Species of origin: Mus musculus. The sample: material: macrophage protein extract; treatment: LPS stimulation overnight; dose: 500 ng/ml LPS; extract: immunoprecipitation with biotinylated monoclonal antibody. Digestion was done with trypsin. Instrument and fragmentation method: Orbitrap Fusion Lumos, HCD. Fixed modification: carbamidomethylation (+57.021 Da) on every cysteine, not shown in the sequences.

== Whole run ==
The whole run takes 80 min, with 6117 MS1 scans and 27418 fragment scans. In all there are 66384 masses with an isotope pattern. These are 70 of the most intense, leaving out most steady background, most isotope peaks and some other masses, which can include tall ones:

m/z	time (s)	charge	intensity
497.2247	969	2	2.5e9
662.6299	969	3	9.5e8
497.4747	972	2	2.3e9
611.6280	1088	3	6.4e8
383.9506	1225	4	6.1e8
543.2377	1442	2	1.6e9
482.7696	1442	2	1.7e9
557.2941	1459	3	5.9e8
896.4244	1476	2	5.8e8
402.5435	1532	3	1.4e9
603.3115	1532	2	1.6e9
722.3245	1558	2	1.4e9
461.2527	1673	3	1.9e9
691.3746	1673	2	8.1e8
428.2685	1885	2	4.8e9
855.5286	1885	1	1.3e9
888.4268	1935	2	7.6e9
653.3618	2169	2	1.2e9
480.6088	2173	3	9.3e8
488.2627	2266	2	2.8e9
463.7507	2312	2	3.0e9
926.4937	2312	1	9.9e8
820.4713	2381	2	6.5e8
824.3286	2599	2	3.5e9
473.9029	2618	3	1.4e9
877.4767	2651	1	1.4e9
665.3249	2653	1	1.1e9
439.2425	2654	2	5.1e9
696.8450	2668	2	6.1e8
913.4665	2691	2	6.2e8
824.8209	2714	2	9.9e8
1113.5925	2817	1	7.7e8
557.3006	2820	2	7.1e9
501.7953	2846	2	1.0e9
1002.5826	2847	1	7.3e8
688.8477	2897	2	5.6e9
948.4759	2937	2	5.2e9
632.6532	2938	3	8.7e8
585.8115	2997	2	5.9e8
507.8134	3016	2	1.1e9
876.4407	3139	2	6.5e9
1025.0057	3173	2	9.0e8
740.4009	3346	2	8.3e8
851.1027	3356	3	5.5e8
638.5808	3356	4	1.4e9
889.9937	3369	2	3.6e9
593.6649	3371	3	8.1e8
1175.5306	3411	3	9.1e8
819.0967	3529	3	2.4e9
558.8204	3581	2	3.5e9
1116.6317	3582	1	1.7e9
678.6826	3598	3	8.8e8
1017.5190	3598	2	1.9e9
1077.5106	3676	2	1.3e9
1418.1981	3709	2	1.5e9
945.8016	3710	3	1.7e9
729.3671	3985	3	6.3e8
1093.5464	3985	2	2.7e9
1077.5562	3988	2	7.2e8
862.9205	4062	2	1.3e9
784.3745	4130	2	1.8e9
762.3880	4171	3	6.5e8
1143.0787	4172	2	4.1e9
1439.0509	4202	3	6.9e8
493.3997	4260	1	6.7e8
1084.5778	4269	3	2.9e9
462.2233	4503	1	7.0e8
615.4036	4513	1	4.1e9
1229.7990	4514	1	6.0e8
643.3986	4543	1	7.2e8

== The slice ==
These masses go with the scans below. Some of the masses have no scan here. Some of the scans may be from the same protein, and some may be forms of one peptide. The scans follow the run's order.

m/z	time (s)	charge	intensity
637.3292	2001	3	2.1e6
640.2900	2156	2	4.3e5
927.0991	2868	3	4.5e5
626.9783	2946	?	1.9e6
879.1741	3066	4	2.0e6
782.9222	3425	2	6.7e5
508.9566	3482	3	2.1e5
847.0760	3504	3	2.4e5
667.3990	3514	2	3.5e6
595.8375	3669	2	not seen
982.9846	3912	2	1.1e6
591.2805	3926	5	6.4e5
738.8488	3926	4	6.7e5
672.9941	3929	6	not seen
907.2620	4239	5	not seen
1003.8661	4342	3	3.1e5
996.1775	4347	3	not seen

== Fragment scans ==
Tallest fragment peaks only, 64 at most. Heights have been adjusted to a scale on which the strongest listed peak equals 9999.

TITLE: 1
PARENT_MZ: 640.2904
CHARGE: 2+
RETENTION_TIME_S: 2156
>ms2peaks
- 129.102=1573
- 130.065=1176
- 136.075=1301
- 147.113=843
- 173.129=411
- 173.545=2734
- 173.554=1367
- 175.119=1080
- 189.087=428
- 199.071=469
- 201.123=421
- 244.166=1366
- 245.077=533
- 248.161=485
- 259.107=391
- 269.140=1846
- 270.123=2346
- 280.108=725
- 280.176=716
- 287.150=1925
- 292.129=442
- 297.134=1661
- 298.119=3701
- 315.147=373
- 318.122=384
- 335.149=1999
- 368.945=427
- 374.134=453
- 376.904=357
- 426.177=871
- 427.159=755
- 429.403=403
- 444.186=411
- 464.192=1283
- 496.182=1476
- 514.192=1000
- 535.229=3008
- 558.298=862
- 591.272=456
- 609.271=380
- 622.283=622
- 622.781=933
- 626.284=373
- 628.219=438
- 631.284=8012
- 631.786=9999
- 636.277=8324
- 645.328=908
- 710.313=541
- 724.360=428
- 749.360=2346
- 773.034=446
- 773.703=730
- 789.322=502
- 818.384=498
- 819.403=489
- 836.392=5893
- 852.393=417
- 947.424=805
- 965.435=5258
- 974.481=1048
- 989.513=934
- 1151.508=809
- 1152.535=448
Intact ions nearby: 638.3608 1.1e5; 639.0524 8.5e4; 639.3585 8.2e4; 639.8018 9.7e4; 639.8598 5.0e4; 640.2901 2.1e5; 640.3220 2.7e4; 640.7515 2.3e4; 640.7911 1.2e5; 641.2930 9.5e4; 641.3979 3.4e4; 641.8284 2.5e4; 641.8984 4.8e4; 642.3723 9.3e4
Marked peaks: 175.119 = y1 +R, 335.149 = y2 +C, 464.192 = y3 +E, 535.229 = y4 +A, 636.277 = y5 +T, 749.360 = y6 +L, 836.392 = y7 +S, 965.435 = y8 +E, 1151.508 = y9 +W, 315.147 = b2 +QW, 444.186 = b3 +E, 318.122 = y2-17, 818.384 = y7-18, 947.424 = y8-18, 297.134 = b2-18, 298.119 = b2-17, 426.177 = b3-18, 427.159 = b3-17, 514.192 = b4-17, 287.150 = a2, 631.284 = precursor-18^2+, 173.129 = SL-28 internal, 201.123 = SL internal, 631.786 = precursor-18^2+ 13C
Candidate sequences:
  QWESLTAECR, probability 99%
Source protein: Proteasome adapter and scaffold protein ECM29 (Ecpas, Q6PDI5)

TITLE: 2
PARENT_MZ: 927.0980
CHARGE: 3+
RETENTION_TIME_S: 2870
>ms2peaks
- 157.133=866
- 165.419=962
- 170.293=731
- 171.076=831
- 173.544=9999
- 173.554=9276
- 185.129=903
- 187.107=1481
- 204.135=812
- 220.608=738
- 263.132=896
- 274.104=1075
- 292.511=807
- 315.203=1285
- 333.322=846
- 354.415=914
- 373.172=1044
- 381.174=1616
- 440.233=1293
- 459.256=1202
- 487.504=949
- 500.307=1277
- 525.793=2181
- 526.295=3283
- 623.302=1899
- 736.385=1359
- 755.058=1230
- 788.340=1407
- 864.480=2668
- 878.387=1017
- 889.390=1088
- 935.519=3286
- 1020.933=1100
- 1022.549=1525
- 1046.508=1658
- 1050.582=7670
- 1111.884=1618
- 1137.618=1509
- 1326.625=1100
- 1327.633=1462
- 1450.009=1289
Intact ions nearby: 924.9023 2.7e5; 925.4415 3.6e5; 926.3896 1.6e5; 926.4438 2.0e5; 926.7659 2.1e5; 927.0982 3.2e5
Marked peaks: 187.107 = y2 +AP, 315.203 = y3 +K, 1050.582 = y10, 525.793 = y10^2+, 1137.618 = y11 +S, 185.129 = b2 +AL, 788.340 = b8, 889.390 = b9 +T, 935.519 = y9-18, 157.133 = a2, 373.172 = STSP internal, 381.174 = PPAD internal, 623.302 = PPADIE internal, 526.295 = y10^2+ 13C
Candidate sequences:
  ALSEDSGQTSDSSTSSTSPPADIELKAP via the M+1 peak, probability 90%
Source protein: Formyl peptide receptor 2 (Fpr2, O88536)

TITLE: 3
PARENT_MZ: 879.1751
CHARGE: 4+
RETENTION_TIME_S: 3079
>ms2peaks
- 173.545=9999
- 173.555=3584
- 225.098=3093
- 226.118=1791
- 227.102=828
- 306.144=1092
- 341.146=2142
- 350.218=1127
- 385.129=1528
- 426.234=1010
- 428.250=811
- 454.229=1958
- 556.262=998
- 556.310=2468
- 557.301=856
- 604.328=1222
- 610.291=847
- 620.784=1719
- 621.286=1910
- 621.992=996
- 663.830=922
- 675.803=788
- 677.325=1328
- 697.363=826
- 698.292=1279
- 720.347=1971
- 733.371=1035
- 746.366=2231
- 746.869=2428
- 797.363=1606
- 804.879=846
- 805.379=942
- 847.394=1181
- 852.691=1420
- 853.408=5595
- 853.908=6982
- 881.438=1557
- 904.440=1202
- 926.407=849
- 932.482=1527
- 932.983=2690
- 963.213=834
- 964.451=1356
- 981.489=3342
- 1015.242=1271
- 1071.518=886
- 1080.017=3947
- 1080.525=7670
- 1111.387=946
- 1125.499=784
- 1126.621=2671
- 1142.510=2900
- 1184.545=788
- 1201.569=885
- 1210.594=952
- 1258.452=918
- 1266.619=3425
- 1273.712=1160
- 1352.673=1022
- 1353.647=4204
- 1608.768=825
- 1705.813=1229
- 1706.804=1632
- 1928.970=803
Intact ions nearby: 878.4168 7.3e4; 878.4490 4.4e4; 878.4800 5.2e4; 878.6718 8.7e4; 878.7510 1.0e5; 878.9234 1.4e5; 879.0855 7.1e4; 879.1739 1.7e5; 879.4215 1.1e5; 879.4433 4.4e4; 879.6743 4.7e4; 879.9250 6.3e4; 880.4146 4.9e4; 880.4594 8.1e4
Marked peaks: none
Candidate sequences: unassigned
Part of the spectrum fits: SHCIAEVEKDAIPENLPPLTADFAEDKDVCK, 4+, precursor 878.67. Ions: 225.098 = b2, 385.129 = b3, 698.292 = b6, 797.363 = b7, 926.407 = b8, 1353.647 = b12, 1705.813 = y15

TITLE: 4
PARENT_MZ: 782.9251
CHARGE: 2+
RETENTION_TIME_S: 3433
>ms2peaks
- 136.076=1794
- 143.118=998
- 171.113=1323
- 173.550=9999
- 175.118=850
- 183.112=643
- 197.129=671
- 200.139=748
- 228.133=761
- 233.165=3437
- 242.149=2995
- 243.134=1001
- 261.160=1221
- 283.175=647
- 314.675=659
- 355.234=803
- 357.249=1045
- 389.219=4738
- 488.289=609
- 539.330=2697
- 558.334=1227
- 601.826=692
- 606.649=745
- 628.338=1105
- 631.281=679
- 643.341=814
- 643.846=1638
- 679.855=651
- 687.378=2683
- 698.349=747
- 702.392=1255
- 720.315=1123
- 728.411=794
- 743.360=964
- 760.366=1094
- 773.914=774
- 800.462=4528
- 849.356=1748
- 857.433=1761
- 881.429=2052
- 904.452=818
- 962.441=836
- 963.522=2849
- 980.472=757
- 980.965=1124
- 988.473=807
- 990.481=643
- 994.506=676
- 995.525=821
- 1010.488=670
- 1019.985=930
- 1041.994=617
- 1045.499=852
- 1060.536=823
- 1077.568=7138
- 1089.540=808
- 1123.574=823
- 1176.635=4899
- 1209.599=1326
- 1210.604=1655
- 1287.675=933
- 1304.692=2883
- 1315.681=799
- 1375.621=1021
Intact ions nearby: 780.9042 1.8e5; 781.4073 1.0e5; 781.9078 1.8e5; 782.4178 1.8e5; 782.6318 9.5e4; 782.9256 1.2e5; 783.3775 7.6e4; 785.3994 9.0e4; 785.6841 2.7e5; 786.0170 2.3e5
Marked peaks: 175.118 = y1 +R, 558.334 = y5, 687.378 = y6 +E, 800.462 = y7 +L, 963.522 = y8 +Y, 1077.568 = y9 +N, 1176.635 = y10 +V, 1304.692 = y11 +Q, 261.160 = b2 +FI, 389.219 = b3 +Q, 488.289 = b4 +V, 1060.536 = y9-17, 1287.675 = y11-17, 643.846 = y11-18^2+, 990.481 = b8-17, 233.165 = a2, 773.914 = precursor-18^2+, 200.139 = QV-28 internal, 228.133 = QV internal, 243.134 = LE internal, 136.076 = immonium Y
Candidate sequences:
  FIQVNYLENGIVR, probability 99%
Source protein: Unconventional myosin-IXb (Myo9b, Q9QY06)
Likely co-fragmented peptide: GIAFPTSISVNNCVCHFSPLK, 3+, precursor 783.39. Ions: 171.113 = b2, 242.149 = b3, 357.249 = y3, 728.411 = y6, 1375.621 = y11

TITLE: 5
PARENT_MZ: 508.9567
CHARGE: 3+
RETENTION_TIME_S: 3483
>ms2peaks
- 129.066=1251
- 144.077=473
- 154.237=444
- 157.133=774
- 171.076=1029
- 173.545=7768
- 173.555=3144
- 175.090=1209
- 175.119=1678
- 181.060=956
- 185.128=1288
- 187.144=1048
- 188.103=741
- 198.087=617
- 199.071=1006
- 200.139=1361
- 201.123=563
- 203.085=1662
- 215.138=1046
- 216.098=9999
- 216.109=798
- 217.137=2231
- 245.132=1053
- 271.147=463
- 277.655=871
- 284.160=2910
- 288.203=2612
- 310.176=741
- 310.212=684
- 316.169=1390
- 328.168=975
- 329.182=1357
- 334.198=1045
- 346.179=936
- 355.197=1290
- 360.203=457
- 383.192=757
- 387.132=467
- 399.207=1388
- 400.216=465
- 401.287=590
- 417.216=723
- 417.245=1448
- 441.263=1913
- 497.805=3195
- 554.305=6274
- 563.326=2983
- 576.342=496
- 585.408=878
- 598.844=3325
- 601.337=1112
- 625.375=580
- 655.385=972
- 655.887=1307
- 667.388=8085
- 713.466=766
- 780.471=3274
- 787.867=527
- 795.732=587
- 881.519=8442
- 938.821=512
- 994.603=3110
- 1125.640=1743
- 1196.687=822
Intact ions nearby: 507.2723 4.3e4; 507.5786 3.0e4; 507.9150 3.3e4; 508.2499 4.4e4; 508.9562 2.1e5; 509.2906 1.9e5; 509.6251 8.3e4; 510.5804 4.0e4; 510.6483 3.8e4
Marked peaks: 175.119 = y1 +R, 288.203 = y2 +I, 417.245 = y3 +E, 554.305 = y4 +H, 277.655 = y4^2+, 667.388 = y5 +L, 334.198 = y5^2+, 780.471 = y6 +I, 881.519 = y7 +T, 441.263 = y7^2+, 994.603 = y8 +L, 497.805 = y8^2+, 1125.640 = y9 +M, 563.326 = y9^2+, 1196.687 = y10 +A, 598.844 = y10^2+, 655.385 = y11^2+ +I, 216.098 = b2 +TN, 329.182 = b3 +I, 400.216 = b4 +A, 198.087 = b2-18, 199.071 = b2-17, 383.192 = b4-17, 188.103 = a2, 157.133 = IA-28 internal, 175.090 = AM-28 internal, 185.128 = IA internal, 187.144 = LT-28 internal, 203.085 = AM internal, 215.138 = LT internal, 217.137 = ML-28 internal, 245.132 = ML internal, 316.169 = IAM internal, 328.168 = MLT-18 internal, 346.179 = MLT internal, 417.216 = AMLT internal, 655.887 = y11^2+ 13C
Candidate sequences:
  TNIAMLTILHEIR, probability 99%
Source protein: Activating signal cointegrator 1 complex subunit 3 (Ascc3, E9PZJ8)

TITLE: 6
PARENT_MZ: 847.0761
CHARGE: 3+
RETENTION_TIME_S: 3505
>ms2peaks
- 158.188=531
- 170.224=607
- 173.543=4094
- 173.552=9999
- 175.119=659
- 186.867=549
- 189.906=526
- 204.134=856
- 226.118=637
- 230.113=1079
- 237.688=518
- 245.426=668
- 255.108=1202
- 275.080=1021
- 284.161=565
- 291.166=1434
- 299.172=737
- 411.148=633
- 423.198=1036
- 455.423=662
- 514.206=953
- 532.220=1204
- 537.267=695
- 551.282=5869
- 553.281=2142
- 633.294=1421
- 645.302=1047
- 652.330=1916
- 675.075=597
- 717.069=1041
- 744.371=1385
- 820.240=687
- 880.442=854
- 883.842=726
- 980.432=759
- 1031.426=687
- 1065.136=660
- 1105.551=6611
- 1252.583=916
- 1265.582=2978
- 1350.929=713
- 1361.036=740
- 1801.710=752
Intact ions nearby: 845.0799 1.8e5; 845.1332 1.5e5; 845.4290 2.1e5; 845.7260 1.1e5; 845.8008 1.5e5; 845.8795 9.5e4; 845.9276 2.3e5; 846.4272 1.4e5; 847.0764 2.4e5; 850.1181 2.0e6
Marked peaks: 204.134 = y2 +GK, 291.166 = y3 +S, 551.282 = y5 +PY, 652.330 = y6 +T, 880.442 = y8 +DL, 1105.551 = y10 +PQ, 553.281 = y10^2+, 1265.582 = y11 +C, 633.294 = y11^2+, 275.080 = b3 +GGC, 532.220 = b6 +ASV, 645.302 = b7 +I, 744.371 = b8 +V, 514.206 = b6-18, 226.118 = PQ internal, 230.113 = TQ internal
Candidate sequences:
  GGCASVIVSLTTQCPQDLTPYSGK, probability 90%
Source protein: Proteasome adapter and scaffold protein ECM29 (Ecpas, Q6PDI5)

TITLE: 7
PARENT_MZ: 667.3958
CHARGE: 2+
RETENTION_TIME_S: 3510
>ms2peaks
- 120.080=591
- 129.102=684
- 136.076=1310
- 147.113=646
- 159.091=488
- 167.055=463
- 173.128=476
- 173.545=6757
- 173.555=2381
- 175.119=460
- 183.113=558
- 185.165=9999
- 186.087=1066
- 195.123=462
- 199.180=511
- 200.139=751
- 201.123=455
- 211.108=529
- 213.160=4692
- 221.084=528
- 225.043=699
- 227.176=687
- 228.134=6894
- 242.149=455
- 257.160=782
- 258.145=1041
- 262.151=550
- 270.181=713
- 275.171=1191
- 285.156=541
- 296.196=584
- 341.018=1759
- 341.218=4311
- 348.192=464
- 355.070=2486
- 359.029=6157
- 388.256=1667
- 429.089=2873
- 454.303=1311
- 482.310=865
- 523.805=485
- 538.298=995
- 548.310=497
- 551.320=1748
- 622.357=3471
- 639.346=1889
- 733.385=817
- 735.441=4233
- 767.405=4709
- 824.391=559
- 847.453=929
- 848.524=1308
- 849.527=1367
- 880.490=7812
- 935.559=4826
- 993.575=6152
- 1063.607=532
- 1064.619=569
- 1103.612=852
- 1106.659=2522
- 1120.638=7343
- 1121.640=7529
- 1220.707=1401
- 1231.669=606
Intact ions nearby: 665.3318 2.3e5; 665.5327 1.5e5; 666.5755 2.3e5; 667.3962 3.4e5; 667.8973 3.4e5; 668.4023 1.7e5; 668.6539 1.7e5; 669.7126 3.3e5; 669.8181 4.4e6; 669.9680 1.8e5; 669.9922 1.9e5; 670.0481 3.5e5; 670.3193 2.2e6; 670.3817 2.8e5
Marked peaks: 175.119 = y1 +R, 262.151 = y2 +S, 538.298 = y4 +YI, 639.346 = y5 +T, 767.405 = y6 +Q, 880.490 = y7 +L, 993.575 = y8 +L, 1106.659 = y9 +I, 1220.707 = y10 +N, 228.134 = b2 +IN, 341.218 = b3 +I, 454.303 = b4 +L, 211.108 = b2-17, 200.139 = a2, 136.076 = immonium Y
Candidate sequences:
  INILLQTYISR, probability 99%
Source protein: Activating signal cointegrator 1 complex subunit 3 (Ascc3, E9PZJ8)
Likely co-fragmented peptide: LVGQSIIAYLQK, 2+, precursor 666.90. Ions: 147.113 = y1, 213.160 = b2, 270.181 = b3, 275.171 = y2, 388.256 = y3, 551.320 = y4, 622.357 = y5, 735.441 = y6, 848.524 = y7, 935.559 = y8, 1120.638 = y10

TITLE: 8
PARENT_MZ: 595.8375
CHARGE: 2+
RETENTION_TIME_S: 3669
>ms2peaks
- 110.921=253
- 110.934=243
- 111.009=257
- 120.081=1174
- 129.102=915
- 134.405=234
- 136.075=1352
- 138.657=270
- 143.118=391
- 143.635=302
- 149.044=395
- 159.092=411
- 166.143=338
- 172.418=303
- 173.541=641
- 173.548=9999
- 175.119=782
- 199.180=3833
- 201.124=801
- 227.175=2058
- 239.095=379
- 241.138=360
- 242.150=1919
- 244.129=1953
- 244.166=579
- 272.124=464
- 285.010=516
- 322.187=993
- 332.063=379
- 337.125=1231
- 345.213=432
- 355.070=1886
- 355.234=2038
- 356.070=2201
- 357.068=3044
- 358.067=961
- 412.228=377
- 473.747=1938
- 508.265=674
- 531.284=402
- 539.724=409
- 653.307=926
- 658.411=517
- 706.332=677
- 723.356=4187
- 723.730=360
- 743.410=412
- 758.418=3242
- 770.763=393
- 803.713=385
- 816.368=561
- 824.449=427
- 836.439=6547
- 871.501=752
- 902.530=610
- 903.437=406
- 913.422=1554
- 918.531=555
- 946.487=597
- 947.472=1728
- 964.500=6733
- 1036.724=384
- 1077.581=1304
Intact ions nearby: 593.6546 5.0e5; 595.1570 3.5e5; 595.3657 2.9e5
Marked peaks: 175.119 = y1 +R, 322.187 = y2 +F, 508.265 = y3 +W, 723.356 = y5 +QS, 836.439 = y6 +L, 964.500 = y7 +Q, 1077.581 = y8 +L, 227.175 = b2 +IL, 355.234 = b3 +Q, 706.332 = y5-17, 946.487 = y7-18, 947.472 = y7-17, 473.747 = y7-18^2+, 199.180 = a2, 242.150 = LQ internal, 120.081 = immonium F, 159.092 = immonium W
Candidate sequences:
  ILQLQSWFR, probability 99%
Source protein: Unconventional myosin-IXb (Myo9b, Q9QY06)

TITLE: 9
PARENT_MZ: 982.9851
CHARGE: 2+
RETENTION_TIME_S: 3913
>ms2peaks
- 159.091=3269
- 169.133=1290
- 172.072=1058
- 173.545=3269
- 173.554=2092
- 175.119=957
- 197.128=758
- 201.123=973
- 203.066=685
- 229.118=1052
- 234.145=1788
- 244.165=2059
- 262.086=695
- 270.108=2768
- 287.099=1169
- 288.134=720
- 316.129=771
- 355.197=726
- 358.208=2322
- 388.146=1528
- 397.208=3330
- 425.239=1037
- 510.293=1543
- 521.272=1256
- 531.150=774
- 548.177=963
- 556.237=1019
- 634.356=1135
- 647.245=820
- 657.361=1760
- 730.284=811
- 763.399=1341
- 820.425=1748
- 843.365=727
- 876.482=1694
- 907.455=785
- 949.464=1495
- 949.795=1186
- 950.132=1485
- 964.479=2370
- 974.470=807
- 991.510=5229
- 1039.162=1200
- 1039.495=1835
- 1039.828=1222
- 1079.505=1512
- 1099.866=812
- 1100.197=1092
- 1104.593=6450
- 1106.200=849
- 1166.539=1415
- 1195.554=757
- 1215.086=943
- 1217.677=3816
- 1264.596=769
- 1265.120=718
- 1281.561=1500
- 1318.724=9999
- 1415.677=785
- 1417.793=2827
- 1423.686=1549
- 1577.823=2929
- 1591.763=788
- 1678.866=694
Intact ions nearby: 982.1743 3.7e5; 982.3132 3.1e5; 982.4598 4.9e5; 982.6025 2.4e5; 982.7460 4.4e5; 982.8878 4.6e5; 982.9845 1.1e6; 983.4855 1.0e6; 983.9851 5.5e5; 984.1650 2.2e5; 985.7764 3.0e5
Marked peaks: 244.165 = y2 +PK, 358.208 = y3 +N, 521.272 = y4 +Y, 634.356 = y5 +L, 763.399 = y6 +E, 876.482 = y7 +L, 991.510 = y8 +D, 1104.593 = y9 +L, 1217.677 = y10 +L, 1318.724 = y11 +T, 1417.793 = y12 +V, 1577.823 = y13 +C, 1678.866 = y14 +T, 172.072 = b2 +NG, 287.099 = b3 +D, 388.146 = b4 +T, 548.177 = b5 +C, 647.245 = b6 +V, 974.470 = b9 +TLL, 531.150 = b5-17, 730.284 = b7-18, 843.365 = b8-18, 201.123 = VT internal, 229.118 = LD internal, 262.086 = TC internal
Candidate sequences:
  NGDTCVTLLDLELYNPK, probability 99%
Source protein: Prolow-density lipoprotein receptor-related protein 1 (Lrp1, Q91ZX7)

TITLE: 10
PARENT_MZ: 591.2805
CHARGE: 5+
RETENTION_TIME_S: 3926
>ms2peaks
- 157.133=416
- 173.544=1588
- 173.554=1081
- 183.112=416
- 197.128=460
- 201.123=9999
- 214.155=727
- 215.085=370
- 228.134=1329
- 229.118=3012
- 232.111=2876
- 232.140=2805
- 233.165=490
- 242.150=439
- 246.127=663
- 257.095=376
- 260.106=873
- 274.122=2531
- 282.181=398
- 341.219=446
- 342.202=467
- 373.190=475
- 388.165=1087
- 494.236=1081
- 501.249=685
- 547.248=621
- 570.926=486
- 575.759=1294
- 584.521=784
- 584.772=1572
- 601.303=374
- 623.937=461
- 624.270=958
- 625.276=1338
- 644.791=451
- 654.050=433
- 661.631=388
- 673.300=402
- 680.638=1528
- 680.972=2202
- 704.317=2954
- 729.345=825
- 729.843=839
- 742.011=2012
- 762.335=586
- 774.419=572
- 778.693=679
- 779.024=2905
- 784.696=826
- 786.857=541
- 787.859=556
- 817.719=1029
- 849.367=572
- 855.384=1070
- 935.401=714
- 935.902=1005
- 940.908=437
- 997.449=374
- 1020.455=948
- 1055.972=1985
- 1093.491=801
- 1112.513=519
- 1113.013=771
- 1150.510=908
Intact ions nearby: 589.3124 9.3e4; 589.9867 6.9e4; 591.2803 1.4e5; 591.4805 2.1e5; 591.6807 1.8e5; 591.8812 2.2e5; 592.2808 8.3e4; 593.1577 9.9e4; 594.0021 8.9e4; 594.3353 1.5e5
Marked peaks: 232.140 = y2 +GR, 494.236 = y4 +FD, 625.276 = y5 +M, 762.335 = y6 +H, 849.367 = y7 +S, 1093.491 = y9 +PF, 547.248 = y9^2+, 1150.510 = y10 +G, 575.759 = y10^2+, 729.345 = y13^2+ +LGH, 786.857 = y14^2+ +D, 855.384 = y15^2+ +H, 935.401 = y16^2+ +C, 623.937 = y16^3+, 661.631 = y17^3+ +L, 1020.455 = y18^2+ +G, 680.638 = y18^3+, 1055.972 = y19^2+ +A, 704.317 = y19^3+, 1112.513 = y20^2+ +I, 742.011 = y20^3+, 784.696 = y21^3+ +Q, 817.719 = y22^3+ +V, 229.118 = b2 +DI, 342.202 = b3 +L, 601.303 = b5 +CV, 201.123 = a2, 214.155 = QI-28 internal, 228.134 = VQ internal, 232.111 = CV-28 internal, 242.150 = QI internal, 246.127 = LC-28 internal, 260.106 = CV internal, 274.122 = LC internal, 341.219 = VQI internal, 373.190 = LCV internal, 388.165 = CVQ internal, 501.249 = LCVQ internal, 624.270 = y16^3+ 13C, 680.972 = y18^3+ 13C, 729.843 = y13^2+ 13C, 935.902 = y16^2+ 13C, 1113.013 = y20^2+ 13C
Candidate sequences:
  DILCVQIAGLCHDLGHGPFSHMFDGR, probability 99%
Source protein: Deoxynucleoside triphosphate triphosphohydrolase SAMHD1 (Samhd1, Q60710)

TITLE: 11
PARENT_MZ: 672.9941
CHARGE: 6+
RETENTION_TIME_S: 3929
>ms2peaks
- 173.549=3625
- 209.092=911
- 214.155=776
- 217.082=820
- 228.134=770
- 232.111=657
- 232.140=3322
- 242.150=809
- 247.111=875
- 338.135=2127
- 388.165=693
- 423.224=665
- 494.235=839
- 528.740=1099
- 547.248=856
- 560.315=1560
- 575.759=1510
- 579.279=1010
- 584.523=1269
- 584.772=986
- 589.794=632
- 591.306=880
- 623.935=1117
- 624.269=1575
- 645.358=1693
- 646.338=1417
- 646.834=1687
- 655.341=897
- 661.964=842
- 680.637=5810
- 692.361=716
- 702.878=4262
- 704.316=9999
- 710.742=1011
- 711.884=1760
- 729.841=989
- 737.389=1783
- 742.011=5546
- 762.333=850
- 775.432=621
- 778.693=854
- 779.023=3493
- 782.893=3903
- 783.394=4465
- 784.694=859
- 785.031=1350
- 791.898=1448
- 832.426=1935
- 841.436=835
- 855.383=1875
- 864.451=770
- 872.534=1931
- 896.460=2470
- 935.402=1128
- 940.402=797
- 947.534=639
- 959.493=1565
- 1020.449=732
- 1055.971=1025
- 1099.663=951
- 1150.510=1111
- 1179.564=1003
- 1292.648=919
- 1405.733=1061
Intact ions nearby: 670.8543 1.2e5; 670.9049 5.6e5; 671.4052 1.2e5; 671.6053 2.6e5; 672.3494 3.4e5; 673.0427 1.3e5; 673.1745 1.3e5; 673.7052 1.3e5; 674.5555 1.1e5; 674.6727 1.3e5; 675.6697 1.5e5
Relative to scan 10, this peptide measures about 1080.55 Da heavier. The peaks in common include scan 10's y16^2+, y16^3+, y18^2+, y18^3+, y19^2+, y19^3+, y20^3+ and y21^3+.
Marked peaks: 232.140 = y2 +GR, 494.235 = y4 +FD, 762.333 = y6 +HM, 547.248 = y9^2+ +PFS, 1150.510 = y10 +G, 575.759 = y10^2+, 855.383 = y15^2+, 935.402 = y16^2+ +C, 623.935 = y16^3+, 1020.449 = y18^2+ +GL, 680.637 = y18^3+, 1055.971 = y19^2+ +A, 704.316 = y19^3+, 742.011 = y20^3+ +I, 784.694 = y21^3+ +Q, 655.341 = b11^2+, 711.884 = b12^2+ +L, 791.898 = b13^2+ +C, 841.436 = b14^2+ +V, 209.092 = b2-17, 338.135 = b3-17, 579.279 = b5-17, 692.361 = b6-17, 1179.564 = b10-17, 589.794 = b10-18^2+, 1292.648 = b11-17, 646.338 = b11-18^2+, 646.834 = b11-17^2+, 1405.733 = b12-17, 702.878 = b12-18^2+, 782.893 = b13-18^2+, 832.426 = b14-18^2+, 896.460 = b15-18^2+, 214.155 = LQ-28 internal, 217.082 = SE internal, 228.134 = VQ internal, 242.150 = LQ internal, 388.165 = CVQ internal, 624.269 = y16^3+ 13C, 783.394 = b13-18^2+ 13C, 785.031 = y21^3+ 13C
Candidate sequences:
  QPELQISERDILCVQIAGLCHDLGHGPFSHMFDGR, probability 90%
Source protein: Deoxynucleoside triphosphate triphosphohydrolase SAMHD1 (Samhd1, Q60710)

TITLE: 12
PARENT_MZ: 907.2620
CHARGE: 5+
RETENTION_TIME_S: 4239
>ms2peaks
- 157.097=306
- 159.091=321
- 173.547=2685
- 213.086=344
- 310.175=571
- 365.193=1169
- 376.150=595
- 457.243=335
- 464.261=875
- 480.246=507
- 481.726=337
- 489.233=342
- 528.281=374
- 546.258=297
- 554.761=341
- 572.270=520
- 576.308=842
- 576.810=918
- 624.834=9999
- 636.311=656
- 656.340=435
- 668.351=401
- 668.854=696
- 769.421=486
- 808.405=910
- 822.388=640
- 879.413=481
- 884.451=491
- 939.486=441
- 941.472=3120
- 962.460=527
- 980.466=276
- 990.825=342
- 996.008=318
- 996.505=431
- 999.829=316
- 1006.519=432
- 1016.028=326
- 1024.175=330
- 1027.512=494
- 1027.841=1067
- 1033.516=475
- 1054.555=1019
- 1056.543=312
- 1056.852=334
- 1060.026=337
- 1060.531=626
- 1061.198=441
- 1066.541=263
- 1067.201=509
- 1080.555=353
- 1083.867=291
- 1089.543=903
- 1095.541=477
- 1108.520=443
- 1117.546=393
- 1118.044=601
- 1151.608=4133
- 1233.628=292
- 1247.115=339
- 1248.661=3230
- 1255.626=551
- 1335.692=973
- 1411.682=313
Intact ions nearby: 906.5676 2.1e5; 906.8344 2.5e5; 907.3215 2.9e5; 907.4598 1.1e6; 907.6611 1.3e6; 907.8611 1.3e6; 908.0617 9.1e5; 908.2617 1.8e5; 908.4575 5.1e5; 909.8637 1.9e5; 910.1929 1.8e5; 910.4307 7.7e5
Marked peaks: 310.175 = y2 +YK, 457.243 = y3 +F, 528.281 = y4 +A, 656.340 = y5 +Q, 769.421 = y6 +L, 884.451 = y7 +D, 941.472 = y8 +G, 1054.555 = y9 +I, 1151.608 = y10 +P, 576.308 = y10^2+, 1248.661 = y11 +P, 624.834 = y11^2+, 1335.692 = y12 +S, 668.351 = y12^2+, 365.193 = b3 +LNH, 464.261 = b4 +V, 636.311 = b6 +GD, 822.388 = b7 +W, 879.413 = b8 +G, 980.466 = b9 +T, 1108.520 = b10 +Q, 554.761 = b10^2+, 996.008 = b18^2+, 1060.026 = b19^2+ +Q, 1117.546 = b20^2+ +D, 999.829 = b26^3+, 1033.516 = b27^3+ +T, 1066.541 = b28^3+ +V, 1095.541 = b29^3+ +S, 481.726 = b9-18^2+, 157.097 = VG internal, 213.086 = PD internal, 376.150 = PDY internal, 480.246 = PPIGD internal, 489.233 = PDYL internal, 159.091 = immonium W, 576.810 = y10^2+ 13C, 996.505 = b18^2+ 13C, 1060.531 = b19^2+ 13C, 1118.044 = b20^2+ 13C
Candidate sequences:
  LNHVGDWGTQFGMLIAHLQDKFPDYLTVSPPIGDLQAFYK, probability 99%
Source protein: Arginine--tRNA ligase, cytoplasmic (Rars1, Q9D0I9)

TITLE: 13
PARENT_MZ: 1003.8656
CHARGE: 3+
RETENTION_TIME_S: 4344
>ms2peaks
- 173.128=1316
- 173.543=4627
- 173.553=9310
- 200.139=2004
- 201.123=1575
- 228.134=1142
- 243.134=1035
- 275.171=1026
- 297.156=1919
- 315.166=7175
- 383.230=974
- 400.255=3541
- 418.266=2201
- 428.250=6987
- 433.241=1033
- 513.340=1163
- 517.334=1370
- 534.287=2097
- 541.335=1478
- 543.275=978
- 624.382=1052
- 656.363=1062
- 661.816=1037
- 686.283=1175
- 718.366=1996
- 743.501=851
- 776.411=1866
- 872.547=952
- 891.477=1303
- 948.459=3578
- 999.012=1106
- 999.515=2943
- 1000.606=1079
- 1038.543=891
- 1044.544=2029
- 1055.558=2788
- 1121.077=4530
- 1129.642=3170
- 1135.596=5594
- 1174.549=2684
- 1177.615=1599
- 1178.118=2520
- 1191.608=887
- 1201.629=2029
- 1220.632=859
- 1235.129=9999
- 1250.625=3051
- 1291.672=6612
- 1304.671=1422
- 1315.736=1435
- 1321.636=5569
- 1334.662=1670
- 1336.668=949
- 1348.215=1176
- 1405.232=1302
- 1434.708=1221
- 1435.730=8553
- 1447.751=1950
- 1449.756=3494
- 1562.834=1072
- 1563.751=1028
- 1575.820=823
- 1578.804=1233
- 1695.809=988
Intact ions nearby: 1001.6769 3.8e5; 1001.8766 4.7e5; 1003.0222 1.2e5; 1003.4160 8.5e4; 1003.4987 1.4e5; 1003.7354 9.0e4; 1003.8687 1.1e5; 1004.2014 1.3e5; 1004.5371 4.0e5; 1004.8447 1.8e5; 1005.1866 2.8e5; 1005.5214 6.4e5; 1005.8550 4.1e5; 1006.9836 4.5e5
Marked peaks: 275.171 = y3 +AGK, 433.241 = y5 +GT, 534.287 = y6 +T, 776.411 = y8 +EI, 1038.543 = y10 +YV, 1135.596 = y11 +P, 1250.625 = y12 +D, 1449.756 = y14 +KA, 1562.834 = y15 +L, 999.012 = y19^2+, 1055.558 = y20^2+ +I, 1121.077 = y21^2+ +M, 1177.615 = y22^2+ +I, 1235.129 = y23^2+ +D, 1291.672 = y24^2+ +I, 1348.215 = y25^2+ +L, 1405.232 = y26^2+ +N, 201.123 = b2 +IS, 315.166 = b3 +N, 428.250 = b4 +L, 541.335 = b5 +I, 656.363 = b6 +D, 1447.751 = b13, 297.156 = b3-18, 173.128 = a2, 400.255 = a4, 513.340 = a5, 200.139 = KA internal, 228.134 = NL internal, 243.134 = EI internal, 1178.118 = y22^2+ 13C
Candidate sequences:
  ISNLIDIMITDAFLKADPYVEITGTAGK, probability 99%
Source protein: Deoxynucleoside triphosphate triphosphohydrolase SAMHD1 (Samhd1, Q60710)

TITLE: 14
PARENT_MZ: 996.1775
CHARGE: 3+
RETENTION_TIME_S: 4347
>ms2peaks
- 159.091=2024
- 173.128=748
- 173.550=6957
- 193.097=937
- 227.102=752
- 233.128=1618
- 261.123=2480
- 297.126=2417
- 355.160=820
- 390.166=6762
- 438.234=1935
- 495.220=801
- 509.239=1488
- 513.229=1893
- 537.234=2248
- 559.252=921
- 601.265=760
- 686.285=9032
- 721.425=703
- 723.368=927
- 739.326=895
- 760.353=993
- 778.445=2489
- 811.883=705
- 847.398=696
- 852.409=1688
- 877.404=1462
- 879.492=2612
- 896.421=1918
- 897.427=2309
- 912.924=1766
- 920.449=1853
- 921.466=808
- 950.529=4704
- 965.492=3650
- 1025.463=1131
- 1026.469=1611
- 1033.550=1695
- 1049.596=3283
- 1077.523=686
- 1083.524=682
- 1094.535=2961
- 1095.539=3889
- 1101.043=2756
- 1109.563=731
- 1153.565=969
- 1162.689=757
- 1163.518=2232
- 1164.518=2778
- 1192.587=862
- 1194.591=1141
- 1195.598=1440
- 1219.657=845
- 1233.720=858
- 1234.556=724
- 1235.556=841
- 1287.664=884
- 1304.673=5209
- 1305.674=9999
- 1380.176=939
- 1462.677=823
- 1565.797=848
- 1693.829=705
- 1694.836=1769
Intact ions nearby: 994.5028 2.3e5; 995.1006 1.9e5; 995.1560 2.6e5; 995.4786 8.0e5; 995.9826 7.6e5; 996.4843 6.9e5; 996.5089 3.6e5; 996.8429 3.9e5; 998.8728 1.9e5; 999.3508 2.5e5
Marked peaks: 438.234 = y4, 721.425 = y7 +GII, 778.445 = y8 +G, 879.492 = y9 +T, 950.529 = y10 +A, 1049.596 = y11 +V, 1162.689 = y12 +L, 1233.720 = y13 +A, 601.265 = b6, 1462.677 = b13, 760.353 = b14^2+ +G, 877.404 = b16^2+ +YA, 912.924 = b17^2+ +A
Candidate sequences:
  DSGPLMPLHYFGFGYAALVATGGIIGYAK, probability 90%
Source protein: Transmembrane protein 14C (Tmem14c, Q9CQN6)

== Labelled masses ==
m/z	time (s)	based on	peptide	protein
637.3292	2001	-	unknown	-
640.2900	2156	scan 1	QWESLTAECR	Ecpas
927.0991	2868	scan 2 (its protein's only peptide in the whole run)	ALSEDSGQTSDSSTSSTSPPADIELKAP via the M+1 peak	Fpr2 (rests on one peptide)
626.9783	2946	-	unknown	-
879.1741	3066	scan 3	unknown	-
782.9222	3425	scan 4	FIQVNYLENGIVR	Myo9b
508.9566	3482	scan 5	TNIAMLTILHEIR	Ascc3
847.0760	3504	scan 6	GGCASVIVSLTTQCPQDLTPYSGK	Ecpas
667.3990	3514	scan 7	INILLQTYISR	Ascc3
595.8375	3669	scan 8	ILQLQSWFR	Myo9b
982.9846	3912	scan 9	NGDTCVTLLDLELYNPK	Lrp1
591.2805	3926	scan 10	DILCVQIAGLCHDLGHGPFSHMFDGR	Samhd1
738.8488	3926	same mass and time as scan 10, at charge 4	DILCVQIAGLCHDLGHGPFSHMFDGR	Samhd1
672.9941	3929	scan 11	QPELQISERDILCVQIAGLCHDLGHGPFSHMFDGR	Samhd1
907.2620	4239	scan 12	LNHVGDWGTQFGMLIAHLQDKFPDYLTVSPPIGDLQAFYK	Rars1
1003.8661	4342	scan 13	ISNLIDIMITDAFLKADPYVEITGTAGK	Samhd1
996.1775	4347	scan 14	DSGPLMPLHYFGFGYAALVATGGIIGYAK	Tmem14c

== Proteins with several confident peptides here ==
- Scans 1 and 6: 2 peptides of Proteasome adapter and scaffold protein ECM29 (Ecpas, Q6PDI5). These scans cover residues 1372-1395 and 1798-1807 of its 1840 residues.
- Scans 4 and 8: 2 peptides of Unconventional myosin-IXb (Myo9b, Q9QY06). These scans cover residues 299-311 and 960-968 of its 2114 residues.
- Scans 5 and 7: 2 peptides of Activating signal cointegrator 1 complex subunit 3 (Ascc3, E9PZJ8). These scans cover residues 507-519 and 1058-1068 of its 2198 residues.
- Scans 10, 11 and 13: 3 peptides of Deoxynucleoside triphosphate triphosphohydrolase SAMHD1 (Samhd1, Q60710). These scans cover residues 218-252 and 421-448 of its 658 residues.